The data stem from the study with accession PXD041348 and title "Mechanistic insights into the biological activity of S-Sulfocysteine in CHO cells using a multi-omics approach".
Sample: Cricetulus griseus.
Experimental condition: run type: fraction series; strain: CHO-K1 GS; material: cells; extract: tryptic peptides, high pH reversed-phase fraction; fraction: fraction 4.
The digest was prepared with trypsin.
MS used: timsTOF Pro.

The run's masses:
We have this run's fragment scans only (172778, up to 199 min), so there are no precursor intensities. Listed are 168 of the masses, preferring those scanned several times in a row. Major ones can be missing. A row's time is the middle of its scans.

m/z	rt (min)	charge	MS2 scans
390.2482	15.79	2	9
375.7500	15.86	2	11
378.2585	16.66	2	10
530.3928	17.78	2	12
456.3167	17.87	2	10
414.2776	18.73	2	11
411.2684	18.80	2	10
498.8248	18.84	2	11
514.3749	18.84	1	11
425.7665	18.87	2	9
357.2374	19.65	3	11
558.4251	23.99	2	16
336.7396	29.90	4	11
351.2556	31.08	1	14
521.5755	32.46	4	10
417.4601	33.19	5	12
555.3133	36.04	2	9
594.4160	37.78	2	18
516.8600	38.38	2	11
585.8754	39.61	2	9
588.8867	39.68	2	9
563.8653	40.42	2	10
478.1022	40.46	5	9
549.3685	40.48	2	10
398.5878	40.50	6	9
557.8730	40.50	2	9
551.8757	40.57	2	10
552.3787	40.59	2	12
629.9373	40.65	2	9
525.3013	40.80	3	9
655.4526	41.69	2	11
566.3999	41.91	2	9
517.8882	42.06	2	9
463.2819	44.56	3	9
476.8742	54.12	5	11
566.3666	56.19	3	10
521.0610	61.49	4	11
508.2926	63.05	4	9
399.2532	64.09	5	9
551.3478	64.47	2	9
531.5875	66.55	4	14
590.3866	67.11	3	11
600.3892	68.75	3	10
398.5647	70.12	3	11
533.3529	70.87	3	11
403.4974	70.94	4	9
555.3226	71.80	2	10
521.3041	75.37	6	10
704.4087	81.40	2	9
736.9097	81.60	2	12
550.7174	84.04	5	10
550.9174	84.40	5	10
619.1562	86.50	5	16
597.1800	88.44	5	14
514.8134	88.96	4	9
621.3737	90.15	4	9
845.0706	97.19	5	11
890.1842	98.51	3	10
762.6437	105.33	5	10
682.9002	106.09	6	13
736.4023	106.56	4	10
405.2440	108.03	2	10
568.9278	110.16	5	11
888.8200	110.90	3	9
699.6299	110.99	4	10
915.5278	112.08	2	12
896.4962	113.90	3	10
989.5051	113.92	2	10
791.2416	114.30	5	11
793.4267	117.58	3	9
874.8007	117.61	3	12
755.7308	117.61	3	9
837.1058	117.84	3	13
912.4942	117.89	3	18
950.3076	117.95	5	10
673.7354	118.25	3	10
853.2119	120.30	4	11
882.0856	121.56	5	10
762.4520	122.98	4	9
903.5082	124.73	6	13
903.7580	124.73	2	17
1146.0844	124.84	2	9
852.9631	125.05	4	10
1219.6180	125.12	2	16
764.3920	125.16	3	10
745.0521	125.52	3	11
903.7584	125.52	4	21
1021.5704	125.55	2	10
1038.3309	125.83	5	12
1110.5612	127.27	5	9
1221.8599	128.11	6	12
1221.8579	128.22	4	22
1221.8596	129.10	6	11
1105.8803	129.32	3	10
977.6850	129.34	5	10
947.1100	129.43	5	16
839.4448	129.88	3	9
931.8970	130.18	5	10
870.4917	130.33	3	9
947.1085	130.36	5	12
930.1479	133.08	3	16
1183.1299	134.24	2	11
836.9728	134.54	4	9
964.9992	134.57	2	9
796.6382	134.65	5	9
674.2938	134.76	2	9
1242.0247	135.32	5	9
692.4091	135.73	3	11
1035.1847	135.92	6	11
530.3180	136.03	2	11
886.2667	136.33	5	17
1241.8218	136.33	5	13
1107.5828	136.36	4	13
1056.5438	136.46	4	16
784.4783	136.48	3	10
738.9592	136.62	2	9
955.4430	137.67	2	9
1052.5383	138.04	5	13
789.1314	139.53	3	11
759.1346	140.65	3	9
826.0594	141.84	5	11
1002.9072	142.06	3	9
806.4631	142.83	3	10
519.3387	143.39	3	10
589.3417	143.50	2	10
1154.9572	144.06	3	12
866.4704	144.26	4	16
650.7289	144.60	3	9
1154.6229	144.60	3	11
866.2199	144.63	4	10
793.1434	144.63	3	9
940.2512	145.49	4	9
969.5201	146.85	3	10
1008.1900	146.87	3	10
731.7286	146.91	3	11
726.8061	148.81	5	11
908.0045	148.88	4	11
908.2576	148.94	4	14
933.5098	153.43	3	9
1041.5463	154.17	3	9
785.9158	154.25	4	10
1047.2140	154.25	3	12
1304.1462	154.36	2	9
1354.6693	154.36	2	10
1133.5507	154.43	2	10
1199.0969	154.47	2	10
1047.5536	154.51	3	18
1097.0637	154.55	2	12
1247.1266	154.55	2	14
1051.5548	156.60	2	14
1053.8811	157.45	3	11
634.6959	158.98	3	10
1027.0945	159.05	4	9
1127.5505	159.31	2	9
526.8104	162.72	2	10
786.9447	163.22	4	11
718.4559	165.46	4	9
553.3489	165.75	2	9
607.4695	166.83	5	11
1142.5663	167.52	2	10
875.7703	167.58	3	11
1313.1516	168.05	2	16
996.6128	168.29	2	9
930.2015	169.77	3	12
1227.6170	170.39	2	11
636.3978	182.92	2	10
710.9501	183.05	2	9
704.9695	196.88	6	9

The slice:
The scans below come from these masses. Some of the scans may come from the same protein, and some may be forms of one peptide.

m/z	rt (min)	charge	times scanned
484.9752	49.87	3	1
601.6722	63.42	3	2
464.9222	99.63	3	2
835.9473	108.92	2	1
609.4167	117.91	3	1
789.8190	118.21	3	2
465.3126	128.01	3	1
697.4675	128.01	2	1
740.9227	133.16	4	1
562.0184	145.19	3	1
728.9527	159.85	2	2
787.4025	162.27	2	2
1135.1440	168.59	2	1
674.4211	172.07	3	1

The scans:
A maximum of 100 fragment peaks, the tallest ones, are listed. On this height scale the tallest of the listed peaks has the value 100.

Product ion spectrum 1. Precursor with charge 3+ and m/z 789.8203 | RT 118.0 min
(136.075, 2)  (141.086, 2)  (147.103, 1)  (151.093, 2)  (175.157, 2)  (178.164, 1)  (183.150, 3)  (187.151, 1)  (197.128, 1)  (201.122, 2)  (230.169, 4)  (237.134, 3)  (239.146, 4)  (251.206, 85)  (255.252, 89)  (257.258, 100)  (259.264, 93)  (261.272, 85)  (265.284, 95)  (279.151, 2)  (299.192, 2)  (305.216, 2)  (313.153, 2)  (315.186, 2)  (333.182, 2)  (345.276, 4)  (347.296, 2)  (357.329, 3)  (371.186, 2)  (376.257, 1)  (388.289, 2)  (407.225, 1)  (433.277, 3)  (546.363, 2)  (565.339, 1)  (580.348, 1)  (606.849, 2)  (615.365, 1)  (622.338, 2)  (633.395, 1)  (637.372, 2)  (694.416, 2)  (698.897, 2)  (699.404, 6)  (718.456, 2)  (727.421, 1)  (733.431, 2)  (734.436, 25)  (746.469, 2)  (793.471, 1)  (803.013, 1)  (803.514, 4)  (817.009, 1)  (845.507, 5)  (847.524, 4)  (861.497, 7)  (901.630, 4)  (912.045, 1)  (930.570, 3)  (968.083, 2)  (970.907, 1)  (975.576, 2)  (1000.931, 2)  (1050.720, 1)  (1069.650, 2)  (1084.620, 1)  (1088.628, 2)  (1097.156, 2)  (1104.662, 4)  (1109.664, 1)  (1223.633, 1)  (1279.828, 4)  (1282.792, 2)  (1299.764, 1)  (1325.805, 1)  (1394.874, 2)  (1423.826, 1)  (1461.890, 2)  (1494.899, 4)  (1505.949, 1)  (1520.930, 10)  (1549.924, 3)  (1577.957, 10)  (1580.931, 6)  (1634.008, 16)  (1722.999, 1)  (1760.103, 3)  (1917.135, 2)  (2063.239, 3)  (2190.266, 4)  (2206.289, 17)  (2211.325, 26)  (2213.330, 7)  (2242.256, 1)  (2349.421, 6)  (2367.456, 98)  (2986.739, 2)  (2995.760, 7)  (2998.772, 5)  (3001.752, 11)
Fragment ions: y3 +GEK[TMTpro] 637.372, y4 +P 734.436, y5 +L 847.524, y6 +K[TMTpro] 1279.828, y12++ 968.083, b1 +[TMTpro]-Q 433.277, b2 +L 546.363, b3 +S 633.395, b4 +L 746.469, b5 +D 861.497, b7 +IN 1088.628, b8 +K[TMTpro] 1520.930, b9 +L 1634.008, b12 +PGE 1917.135, precursor 2367.456, cleaved tag 305.216
Candidate: [TMTpro]-QLSLDINK[TMTpro]LPGEK[TMTpro] 90%

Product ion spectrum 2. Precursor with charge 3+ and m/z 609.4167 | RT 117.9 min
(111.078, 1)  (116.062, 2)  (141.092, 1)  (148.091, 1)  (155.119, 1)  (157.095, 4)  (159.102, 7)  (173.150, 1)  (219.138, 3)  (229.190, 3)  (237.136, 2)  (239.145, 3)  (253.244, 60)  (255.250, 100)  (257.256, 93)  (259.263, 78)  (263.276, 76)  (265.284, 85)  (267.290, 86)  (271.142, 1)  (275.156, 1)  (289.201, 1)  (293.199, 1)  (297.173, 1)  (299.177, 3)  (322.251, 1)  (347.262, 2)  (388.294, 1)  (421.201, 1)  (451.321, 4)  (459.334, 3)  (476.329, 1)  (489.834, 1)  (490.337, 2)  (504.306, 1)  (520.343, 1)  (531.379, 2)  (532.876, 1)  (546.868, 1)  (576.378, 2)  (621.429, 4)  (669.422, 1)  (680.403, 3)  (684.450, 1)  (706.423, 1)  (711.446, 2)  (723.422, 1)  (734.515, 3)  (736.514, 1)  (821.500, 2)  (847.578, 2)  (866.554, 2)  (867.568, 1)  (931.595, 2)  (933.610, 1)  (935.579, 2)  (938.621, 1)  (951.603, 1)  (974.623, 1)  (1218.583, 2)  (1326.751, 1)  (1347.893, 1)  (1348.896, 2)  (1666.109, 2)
Fragment ions: y1 +K[TMTpro] 451.321, y3 +GL 621.429, y4 +L 734.515, y5 +L 847.578, b2 +[TMTpro]-K[TMTpro]E 866.554, b4++ +IL 546.868
Candidate: [TMTpro]-K[TMTpro]EILLGLK[TMTpro] 90%

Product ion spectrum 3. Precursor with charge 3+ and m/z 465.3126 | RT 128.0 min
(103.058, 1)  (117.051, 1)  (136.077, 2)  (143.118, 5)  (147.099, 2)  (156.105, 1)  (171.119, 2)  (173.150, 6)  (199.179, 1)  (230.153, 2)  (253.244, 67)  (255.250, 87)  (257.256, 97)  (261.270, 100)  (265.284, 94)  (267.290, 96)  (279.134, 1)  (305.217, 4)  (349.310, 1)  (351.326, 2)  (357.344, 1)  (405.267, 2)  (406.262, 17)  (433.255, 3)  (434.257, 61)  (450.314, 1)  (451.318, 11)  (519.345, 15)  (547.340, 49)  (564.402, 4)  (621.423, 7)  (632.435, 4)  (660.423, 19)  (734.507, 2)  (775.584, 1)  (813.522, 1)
Relative to scan 2, this peptide measures about 432.31 Da lighter. The peaks in common include scan 2's y1, y3 and y4.
Fragment ions: y1 +K[TMTpro] 451.318, y2 +L 564.402, y3 +G 621.423, y4 +L 734.507, b1 +[TMTpro]-E 434.257, b2 +I 547.340, b3 +L 660.423, a1 406.262, a2 519.345
Candidate: [TMTpro]-EILLGLK[TMTpro] 99%

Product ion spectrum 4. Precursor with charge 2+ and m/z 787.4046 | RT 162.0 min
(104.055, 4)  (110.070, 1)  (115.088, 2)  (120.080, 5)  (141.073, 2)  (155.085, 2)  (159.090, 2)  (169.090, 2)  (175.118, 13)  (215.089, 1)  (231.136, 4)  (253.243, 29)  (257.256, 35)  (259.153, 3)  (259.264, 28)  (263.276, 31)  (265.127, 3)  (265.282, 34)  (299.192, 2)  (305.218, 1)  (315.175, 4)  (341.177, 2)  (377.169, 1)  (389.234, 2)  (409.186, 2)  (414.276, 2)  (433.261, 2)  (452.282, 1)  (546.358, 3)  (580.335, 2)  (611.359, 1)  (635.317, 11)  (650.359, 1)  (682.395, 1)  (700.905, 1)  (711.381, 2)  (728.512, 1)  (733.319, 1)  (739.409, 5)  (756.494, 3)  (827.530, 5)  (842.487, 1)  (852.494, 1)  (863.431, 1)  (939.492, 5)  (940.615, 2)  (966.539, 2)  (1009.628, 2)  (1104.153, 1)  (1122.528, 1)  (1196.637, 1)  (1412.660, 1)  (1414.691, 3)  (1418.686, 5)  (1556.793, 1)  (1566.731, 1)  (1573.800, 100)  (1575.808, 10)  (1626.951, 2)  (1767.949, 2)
Fragment ions: y1 +R 175.118, y5 635.317, y7 +LD 863.431, y10 +GAM 1122.528, b1 +[TMTpro]-F 452.282, b3 +GA 580.335, b4 +M 711.381, b6 +LD 939.492, y6-NH3 733.319, precursor 1573.800, imm F 120.080
Candidate: [TMTpro]-FGAMLDMLTDR 90%

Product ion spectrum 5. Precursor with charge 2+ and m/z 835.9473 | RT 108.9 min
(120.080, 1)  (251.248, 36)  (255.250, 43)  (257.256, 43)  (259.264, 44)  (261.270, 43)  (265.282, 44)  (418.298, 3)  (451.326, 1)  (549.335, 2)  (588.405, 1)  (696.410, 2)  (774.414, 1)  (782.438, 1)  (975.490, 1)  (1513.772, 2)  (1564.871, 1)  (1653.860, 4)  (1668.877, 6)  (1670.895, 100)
Fragment ions: y1 +K[TMTpro] 451.326, y3 +C[Carbamidomethyl]Y 774.414, y5 +SN 975.490, b1 +[TMTpro]-L 418.298, b2 +M 549.335, b3 +F 696.410, precursor 1670.895, imm F 120.080
Candidate: [TMTpro]-LMFSNC[Carbamidomethyl]YK[TMTpro] 90%

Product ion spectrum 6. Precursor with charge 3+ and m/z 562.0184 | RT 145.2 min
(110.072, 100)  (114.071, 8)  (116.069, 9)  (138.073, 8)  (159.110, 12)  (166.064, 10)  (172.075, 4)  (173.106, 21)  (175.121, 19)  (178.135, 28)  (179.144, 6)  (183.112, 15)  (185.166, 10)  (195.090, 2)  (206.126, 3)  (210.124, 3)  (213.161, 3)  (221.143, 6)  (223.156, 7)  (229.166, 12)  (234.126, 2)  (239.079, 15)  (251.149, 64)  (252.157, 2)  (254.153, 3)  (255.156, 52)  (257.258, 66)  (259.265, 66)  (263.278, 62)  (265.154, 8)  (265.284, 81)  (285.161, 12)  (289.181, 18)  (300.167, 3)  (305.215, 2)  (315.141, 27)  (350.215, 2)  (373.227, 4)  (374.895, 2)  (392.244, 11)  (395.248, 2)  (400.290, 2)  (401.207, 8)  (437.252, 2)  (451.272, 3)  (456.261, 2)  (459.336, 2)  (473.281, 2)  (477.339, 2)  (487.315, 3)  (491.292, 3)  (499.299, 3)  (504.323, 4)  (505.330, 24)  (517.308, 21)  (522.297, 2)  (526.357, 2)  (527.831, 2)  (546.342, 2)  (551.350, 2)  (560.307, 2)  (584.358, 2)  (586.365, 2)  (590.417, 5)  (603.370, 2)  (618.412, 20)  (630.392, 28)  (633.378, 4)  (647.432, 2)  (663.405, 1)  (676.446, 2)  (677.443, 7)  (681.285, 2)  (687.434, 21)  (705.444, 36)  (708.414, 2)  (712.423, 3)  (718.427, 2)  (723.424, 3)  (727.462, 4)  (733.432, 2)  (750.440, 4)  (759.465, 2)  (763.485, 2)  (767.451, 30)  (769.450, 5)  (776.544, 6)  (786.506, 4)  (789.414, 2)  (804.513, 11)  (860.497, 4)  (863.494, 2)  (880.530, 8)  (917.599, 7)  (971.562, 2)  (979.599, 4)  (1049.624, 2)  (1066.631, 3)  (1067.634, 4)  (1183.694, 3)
Fragment ions: y1 +R 175.121, y5 517.308, y6 +L 630.392, y7 +H 767.451, y8 +I 880.530, y9 +V 979.599, y10 +S 1066.631, b1 +[TMTpro]-S 392.244, b2 +I 505.330, b3 +I 618.412, b4 +S 705.444, b5 +V 804.513, b6 +I 917.599, b7++ +H 527.831, y3-NH3 300.167, y5-H2O 499.299, b2-H2O 487.315, b4-H2O 687.434, b5-H2O 786.506, a2 477.339, a3 590.417, internal-VIH 350.215, internal-SVIH 437.252, imm H 110.072, cleaved tag 305.215, y10 isotope 1067.634
Candidate: [TMTpro]-SIISVIHLVTAAR 99%

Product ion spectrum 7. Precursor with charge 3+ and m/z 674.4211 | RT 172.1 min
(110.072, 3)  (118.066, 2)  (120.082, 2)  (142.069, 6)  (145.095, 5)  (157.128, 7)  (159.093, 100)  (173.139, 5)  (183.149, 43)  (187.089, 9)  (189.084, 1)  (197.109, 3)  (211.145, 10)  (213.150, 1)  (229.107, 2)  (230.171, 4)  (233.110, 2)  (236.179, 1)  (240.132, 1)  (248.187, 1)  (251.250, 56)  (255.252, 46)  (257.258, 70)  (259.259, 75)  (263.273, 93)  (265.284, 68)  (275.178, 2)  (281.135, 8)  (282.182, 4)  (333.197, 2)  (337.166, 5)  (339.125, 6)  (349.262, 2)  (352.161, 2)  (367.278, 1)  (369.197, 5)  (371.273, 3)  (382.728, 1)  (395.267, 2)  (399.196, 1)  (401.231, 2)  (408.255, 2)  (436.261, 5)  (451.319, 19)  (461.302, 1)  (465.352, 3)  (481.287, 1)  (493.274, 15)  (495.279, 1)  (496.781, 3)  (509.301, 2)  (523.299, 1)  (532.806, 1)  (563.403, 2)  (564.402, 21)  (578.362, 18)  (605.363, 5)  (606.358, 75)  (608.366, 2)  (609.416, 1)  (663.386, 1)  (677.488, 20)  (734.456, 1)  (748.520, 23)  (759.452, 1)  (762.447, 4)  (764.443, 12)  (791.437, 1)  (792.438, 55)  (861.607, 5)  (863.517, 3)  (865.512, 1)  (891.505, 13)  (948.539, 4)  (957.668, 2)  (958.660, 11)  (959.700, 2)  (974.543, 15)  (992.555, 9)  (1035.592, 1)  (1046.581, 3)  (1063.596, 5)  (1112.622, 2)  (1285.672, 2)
Fragment ions: y1 +K[TMTpro] 451.319, y2 +L 564.402, y3 +L 677.488, y4 +A 748.520, y5 +I 861.607, y6 +P 958.660, b2 +[TMTpro]-MG 493.274, b3 +L 606.358, b4 +W 792.438, b5 +V 891.505, b6 +T 992.555, b7 +A 1063.596, b6-H2O 974.543, a1 408.255, a3 578.362, a4 764.443, a5 863.517, a7 1035.592, internal-API 282.182, internal-PIAL 395.267, imm W 159.093
Candidate: [TMTpro]-MGLWVTAPIALLK[TMTpro] 99%

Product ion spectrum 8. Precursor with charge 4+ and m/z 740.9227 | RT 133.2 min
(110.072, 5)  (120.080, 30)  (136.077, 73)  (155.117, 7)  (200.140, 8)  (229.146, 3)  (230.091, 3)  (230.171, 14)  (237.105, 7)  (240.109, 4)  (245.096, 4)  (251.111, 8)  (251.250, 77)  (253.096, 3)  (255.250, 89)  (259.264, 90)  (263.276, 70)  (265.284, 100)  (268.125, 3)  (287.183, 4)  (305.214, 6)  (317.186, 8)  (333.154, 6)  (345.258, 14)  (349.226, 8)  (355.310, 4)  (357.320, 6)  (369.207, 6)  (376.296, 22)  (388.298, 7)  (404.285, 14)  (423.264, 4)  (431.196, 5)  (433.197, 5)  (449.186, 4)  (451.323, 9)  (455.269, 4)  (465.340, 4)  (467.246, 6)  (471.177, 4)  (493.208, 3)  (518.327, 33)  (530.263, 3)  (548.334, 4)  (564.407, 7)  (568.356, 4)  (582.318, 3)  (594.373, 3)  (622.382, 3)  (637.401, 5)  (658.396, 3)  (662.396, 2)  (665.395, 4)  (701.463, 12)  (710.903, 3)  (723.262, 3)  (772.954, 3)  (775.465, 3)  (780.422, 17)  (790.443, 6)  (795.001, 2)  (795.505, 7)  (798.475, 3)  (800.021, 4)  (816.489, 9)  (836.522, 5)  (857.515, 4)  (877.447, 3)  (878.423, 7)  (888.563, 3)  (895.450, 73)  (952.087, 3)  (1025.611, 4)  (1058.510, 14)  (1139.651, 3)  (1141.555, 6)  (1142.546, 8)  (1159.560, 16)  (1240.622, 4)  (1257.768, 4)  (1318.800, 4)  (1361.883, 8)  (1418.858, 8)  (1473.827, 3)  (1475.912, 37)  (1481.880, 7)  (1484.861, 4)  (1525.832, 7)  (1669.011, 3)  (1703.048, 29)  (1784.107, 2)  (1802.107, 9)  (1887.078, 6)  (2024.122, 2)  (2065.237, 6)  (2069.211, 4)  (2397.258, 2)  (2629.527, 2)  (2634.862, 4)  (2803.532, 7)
Fragment ions: y1 +K[TMTpro] 451.323, y2 +I 564.407, y3 +H 701.463, y4 +D 816.489, y6 +LK[TMTpro] 1361.883, y8 +GG 1475.912, y9++ +L 795.001, y10 +N 1703.048, y10+++ 568.356, y11 +V 1802.107, y12++ +T 952.087, b1 +[TMTpro]-V 404.285, b2 +N 518.327, b3 +F 665.395, b4 +D 780.422, b5 +D 895.450, b6 +Y 1058.510, b7 +T 1159.560, b16 2397.258, y4-H2O 798.475, y11-H2O 1784.107, y15-H2O++ 1139.651, b5-H2O 877.447, b5-NH3 878.423, b7-H2O 1141.555, b7-NH3 1142.546, b8-H2O 1240.622, a3 637.401, imm H 110.072, imm F 120.080, imm Y 136.077, cleaved tag 305.214
Candidate: [TMTpro]-VNFDDYTVNLGGLK[TMTpro]DHIK[TMTpro] 99%

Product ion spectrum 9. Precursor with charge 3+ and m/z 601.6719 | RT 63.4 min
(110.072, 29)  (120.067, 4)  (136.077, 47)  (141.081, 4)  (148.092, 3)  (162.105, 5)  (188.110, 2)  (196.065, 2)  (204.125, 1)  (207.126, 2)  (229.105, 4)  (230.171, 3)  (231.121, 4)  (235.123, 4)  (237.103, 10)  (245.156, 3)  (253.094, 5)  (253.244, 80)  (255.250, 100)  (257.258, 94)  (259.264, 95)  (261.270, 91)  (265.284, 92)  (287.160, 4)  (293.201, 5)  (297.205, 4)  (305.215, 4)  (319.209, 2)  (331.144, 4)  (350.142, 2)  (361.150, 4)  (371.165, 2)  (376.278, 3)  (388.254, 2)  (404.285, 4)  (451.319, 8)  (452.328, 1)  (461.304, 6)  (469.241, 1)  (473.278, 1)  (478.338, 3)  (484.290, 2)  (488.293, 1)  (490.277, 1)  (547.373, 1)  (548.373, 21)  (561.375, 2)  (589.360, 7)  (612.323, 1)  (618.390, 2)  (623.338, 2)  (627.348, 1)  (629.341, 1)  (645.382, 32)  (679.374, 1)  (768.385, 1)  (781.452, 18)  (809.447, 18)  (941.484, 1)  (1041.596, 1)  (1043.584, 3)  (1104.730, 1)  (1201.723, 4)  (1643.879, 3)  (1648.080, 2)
Fragment ions: y1 +K[TMTpro] 451.319, y2 +P 548.373, b1 +[TMTpro]-V 404.285, b2 +G 461.304, b3 +Q 589.360, b5 +GY 809.447, a5 781.452, imm H 110.072, imm Y 136.077, cleaved tag 305.215
Candidate: [TMTpro]-VGQGYPHDPPK[TMTpro] 65%

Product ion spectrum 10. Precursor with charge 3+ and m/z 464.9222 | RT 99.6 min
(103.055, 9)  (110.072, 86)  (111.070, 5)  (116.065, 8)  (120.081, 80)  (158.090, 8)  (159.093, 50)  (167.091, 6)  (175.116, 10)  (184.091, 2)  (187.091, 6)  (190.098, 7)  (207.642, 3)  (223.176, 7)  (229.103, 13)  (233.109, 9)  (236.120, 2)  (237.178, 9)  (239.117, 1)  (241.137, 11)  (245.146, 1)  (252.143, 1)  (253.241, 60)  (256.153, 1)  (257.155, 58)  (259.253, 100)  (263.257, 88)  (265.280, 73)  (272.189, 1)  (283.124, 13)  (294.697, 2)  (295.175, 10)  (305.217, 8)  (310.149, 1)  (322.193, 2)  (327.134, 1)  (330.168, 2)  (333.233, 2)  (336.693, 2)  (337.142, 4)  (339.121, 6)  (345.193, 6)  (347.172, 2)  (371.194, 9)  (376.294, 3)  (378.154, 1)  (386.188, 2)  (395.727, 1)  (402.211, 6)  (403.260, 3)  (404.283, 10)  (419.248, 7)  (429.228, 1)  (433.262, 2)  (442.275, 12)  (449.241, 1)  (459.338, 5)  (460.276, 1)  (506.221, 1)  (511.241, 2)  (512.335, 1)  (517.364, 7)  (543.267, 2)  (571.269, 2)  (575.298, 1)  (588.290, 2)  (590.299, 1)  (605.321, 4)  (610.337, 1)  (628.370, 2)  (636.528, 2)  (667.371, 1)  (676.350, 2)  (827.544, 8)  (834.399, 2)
Fragment ions: y1 +R 175.116, y2 +F 322.193, y3 +P 419.248, y4 +W 605.321, y5 +A 676.350, b1 +[TMTpro]-H 442.275, y1-NH3 158.090, y3-NH3 402.211, y4-NH3 588.290, y5-NH3++ 330.168, internal-QFA 347.172, imm H 110.072, imm F 120.081, imm W 159.093, cleaved tag 305.217
Candidate: [TMTpro]-HQFAWPFR 98%

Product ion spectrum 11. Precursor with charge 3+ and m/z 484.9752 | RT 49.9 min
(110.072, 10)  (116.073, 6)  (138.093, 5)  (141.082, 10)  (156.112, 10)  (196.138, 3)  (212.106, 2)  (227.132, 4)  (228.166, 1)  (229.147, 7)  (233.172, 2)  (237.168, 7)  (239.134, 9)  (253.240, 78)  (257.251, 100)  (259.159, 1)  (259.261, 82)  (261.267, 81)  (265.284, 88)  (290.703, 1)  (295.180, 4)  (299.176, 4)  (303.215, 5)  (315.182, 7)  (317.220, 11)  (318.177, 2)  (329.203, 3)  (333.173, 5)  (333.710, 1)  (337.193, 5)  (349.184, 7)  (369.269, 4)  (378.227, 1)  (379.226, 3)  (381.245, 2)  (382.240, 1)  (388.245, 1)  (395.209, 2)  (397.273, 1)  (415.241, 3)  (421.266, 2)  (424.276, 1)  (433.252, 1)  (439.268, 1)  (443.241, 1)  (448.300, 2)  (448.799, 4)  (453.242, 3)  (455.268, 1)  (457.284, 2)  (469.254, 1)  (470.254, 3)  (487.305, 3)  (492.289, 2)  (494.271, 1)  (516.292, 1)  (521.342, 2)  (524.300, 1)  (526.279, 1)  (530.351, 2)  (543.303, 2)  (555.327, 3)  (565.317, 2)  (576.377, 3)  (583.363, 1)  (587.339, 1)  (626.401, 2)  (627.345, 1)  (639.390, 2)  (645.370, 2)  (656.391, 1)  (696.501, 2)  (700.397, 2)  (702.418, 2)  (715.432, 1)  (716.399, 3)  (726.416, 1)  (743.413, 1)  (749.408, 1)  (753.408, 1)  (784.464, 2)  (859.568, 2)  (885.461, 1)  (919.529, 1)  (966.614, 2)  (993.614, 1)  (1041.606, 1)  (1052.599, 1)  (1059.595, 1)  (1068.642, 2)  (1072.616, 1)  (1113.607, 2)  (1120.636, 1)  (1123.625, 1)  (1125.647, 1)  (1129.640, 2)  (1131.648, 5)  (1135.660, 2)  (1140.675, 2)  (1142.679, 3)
Fragment ions: y4 487.305, y6 +SA 645.370, y7 +A 716.399, b1++ +[TMTpro]-K[TMTpro] 369.269, b3++ +AS 448.300, b4 +A 966.614, b6++ +AQ 583.363, y6-H2O 627.345
Candidate: [TMTpro]-K[TMTpro]ASAAQLR 90%

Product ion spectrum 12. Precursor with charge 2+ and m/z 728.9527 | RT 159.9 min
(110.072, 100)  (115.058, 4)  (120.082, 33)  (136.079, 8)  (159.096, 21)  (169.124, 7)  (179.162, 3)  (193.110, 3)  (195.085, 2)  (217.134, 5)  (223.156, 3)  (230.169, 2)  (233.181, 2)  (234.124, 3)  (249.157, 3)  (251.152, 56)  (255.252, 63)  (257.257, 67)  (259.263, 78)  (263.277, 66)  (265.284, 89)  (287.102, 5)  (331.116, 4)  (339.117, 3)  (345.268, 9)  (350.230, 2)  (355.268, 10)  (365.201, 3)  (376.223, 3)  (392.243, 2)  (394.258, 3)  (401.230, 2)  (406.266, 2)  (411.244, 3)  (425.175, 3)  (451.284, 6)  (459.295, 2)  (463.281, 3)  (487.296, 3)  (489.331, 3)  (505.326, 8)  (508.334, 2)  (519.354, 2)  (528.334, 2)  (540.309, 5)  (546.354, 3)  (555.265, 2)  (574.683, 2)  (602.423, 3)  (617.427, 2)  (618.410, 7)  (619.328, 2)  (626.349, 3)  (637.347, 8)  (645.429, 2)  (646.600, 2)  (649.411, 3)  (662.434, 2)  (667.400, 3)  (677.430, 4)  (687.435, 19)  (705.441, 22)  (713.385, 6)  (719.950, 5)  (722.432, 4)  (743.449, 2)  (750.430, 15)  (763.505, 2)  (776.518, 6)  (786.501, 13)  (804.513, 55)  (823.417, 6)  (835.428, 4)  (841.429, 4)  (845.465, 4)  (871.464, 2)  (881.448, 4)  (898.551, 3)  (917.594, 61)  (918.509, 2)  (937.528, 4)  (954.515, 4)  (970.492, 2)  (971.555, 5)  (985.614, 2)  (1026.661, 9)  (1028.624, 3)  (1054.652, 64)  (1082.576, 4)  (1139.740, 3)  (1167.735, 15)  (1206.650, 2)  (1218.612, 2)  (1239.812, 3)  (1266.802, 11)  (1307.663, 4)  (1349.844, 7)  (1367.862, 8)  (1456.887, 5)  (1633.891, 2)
Relative to scan 6, this peptide measures about 227.14 Da lighter. The peaks in common include that scan's b1, b2, b3, b4, b5 and b6. Moved by the same mass: scan 6's y7 to 540.309 (y5 here).
Fragment ions: y5 540.309, b1 +[TMTpro]-S 392.243, b2 +I 505.326, b3 +I 618.410, b4 +S 705.441, b5 +V 804.513, b6 +I 917.594, b7 +H 1054.652, b8 +L 1167.735, b9 +V 1266.802, y8-H2O++ 411.244, b4-H2O 687.435, b5-H2O 786.501, b10-H2O 1349.844, a5 776.518, a7 1026.661, a8 1139.740, precursor-H2O++ 719.950, precursor 1456.887, imm H 110.072
Candidate: [TMTpro]-SIISVIHLVTA 99%

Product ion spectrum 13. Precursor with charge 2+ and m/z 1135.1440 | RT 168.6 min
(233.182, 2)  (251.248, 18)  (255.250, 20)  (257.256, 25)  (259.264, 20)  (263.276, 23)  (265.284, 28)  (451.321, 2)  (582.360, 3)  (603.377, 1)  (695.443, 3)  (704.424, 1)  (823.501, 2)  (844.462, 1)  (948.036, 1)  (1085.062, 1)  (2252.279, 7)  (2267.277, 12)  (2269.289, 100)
Fragment ions: y1 +K[TMTpro] 451.321, y2 +M 582.360, y3 +I 695.443, y4 +Q 823.501, b3 +[TMTpro]-AVQ 603.377, b4 +T 704.424, precursor 2269.289
Candidate: [TMTpro]-AVQTLQMELQQIMK[TMTpro] 45% / [TMTpro]-AVQTLQMEIQQIMK[TMTpro] 45%

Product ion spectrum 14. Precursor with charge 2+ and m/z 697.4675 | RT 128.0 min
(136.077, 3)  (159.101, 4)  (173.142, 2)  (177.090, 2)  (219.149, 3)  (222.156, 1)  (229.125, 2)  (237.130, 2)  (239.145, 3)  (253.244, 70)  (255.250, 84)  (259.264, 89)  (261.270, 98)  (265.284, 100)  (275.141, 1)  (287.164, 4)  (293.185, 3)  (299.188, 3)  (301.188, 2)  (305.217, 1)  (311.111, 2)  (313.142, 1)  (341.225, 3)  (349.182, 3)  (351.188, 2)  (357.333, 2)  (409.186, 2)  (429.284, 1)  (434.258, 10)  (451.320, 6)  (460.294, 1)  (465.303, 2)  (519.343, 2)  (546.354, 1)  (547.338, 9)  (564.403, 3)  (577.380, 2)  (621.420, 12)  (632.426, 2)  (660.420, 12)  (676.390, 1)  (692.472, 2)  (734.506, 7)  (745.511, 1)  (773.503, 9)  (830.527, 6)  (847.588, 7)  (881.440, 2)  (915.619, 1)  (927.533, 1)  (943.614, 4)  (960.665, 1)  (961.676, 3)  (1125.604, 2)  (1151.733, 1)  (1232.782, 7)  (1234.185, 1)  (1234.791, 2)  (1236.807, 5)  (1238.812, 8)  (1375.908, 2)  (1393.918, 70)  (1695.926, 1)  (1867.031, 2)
The same neutral mass as scan 3, in a different charge state and at about the same time. The peaks in common include scan 3's b1, b2, b3, y1, y2, y3 and y4.
Fragment ions: y1 +K[TMTpro] 451.320, y2 +L 564.403, y3 +G 621.420, y4 +L 734.506, y5 +L 847.588, y6 +I 960.665, b1 +[TMTpro]-E 434.258, b2 +I 547.338, b3 +L 660.420, b4 +L 773.503, b5 +G 830.527, b6 +L 943.614, a2 519.343, a3 632.426, a4 745.511, a6 915.619, precursor 1393.918
Candidate: [TMTpro]-EILLGLK[TMTpro] 90%

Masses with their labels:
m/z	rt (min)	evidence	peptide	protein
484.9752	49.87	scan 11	[TMTpro]-K[TMTpro]ASAAQLR	Ube2m
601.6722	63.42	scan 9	[TMTpro]-VGQGYPHDPPK[TMTpro] (uncertain)	Ube2m, if the peptide is right
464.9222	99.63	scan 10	[TMTpro]-HQFAWPFR	Bromodomain-containing protein 2 (A0A061INS9)
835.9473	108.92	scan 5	[TMTpro]-LMFSNC[Carbamidomethyl]YK[TMTpro]	Bromodomain-containing protein 2 (A0A061INS9)
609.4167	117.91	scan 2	[TMTpro]-K[TMTpro]EILLGLK[TMTpro]	glutamine--fructose-6-phosphate transaminase (isomerizing) (A0A9J7K3R0)
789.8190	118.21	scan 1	[TMTpro]-QLSLDINK[TMTpro]LPGEK[TMTpro]	Bromodomain-containing protein 2 (A0A061INS9)
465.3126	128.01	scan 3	[TMTpro]-EILLGLK[TMTpro]	glutamine--fructose-6-phosphate transaminase (isomerizing) (A0A9J7K3R0)
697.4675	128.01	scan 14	[TMTpro]-EILLGLK[TMTpro]	glutamine--fructose-6-phosphate transaminase (isomerizing) (A0A9J7K3R0)
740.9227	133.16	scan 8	[TMTpro]-VNFDDYTVNLGGLK[TMTpro]DHIK[TMTpro]	glutamine--fructose-6-phosphate transaminase (isomerizing) (A0A9J7K3R0)
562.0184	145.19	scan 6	[TMTpro]-SIISVIHLVTAAR	Cdipt
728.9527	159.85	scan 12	[TMTpro]-SIISVIHLVTA	Cdipt
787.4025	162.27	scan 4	[TMTpro]-FGAMLDMLTDR	Cdipt
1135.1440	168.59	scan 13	[TMTpro]-AVQTLQMELQQIMK[TMTpro] (I or L uncertain)	glutamine--fructose-6-phosphate transaminase (isomerizing) (A0A9J7K3R0)
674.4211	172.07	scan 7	[TMTpro]-MGLWVTAPIALLK[TMTpro]	Cdipt

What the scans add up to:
- Scans 1, 5 and 10: 3 peptides of Bromodomain-containing protein 2 (H671_1g3222, A0A061INS9). These scans cover residues 96-103, 423-430 and 650-662 of its 802 residues.
- Scans 2, 3, 8, 13 and 14: 4 peptides of glutamine--fructose-6-phosphate transaminase (isomerizing) (LOC113839031, A0A9J7K3R0). These scans cover residues 271-284, 310-327 and 470-477 of its 647 residues.
- Scans 4, 6, 7 and 12: 4 peptides of CDP-diacylglycerol--inositol 3-phosphatidyltransferase (Cdipt, G3I4I8). These scans cover residues 63-73 and 174-199 of its 213 residues.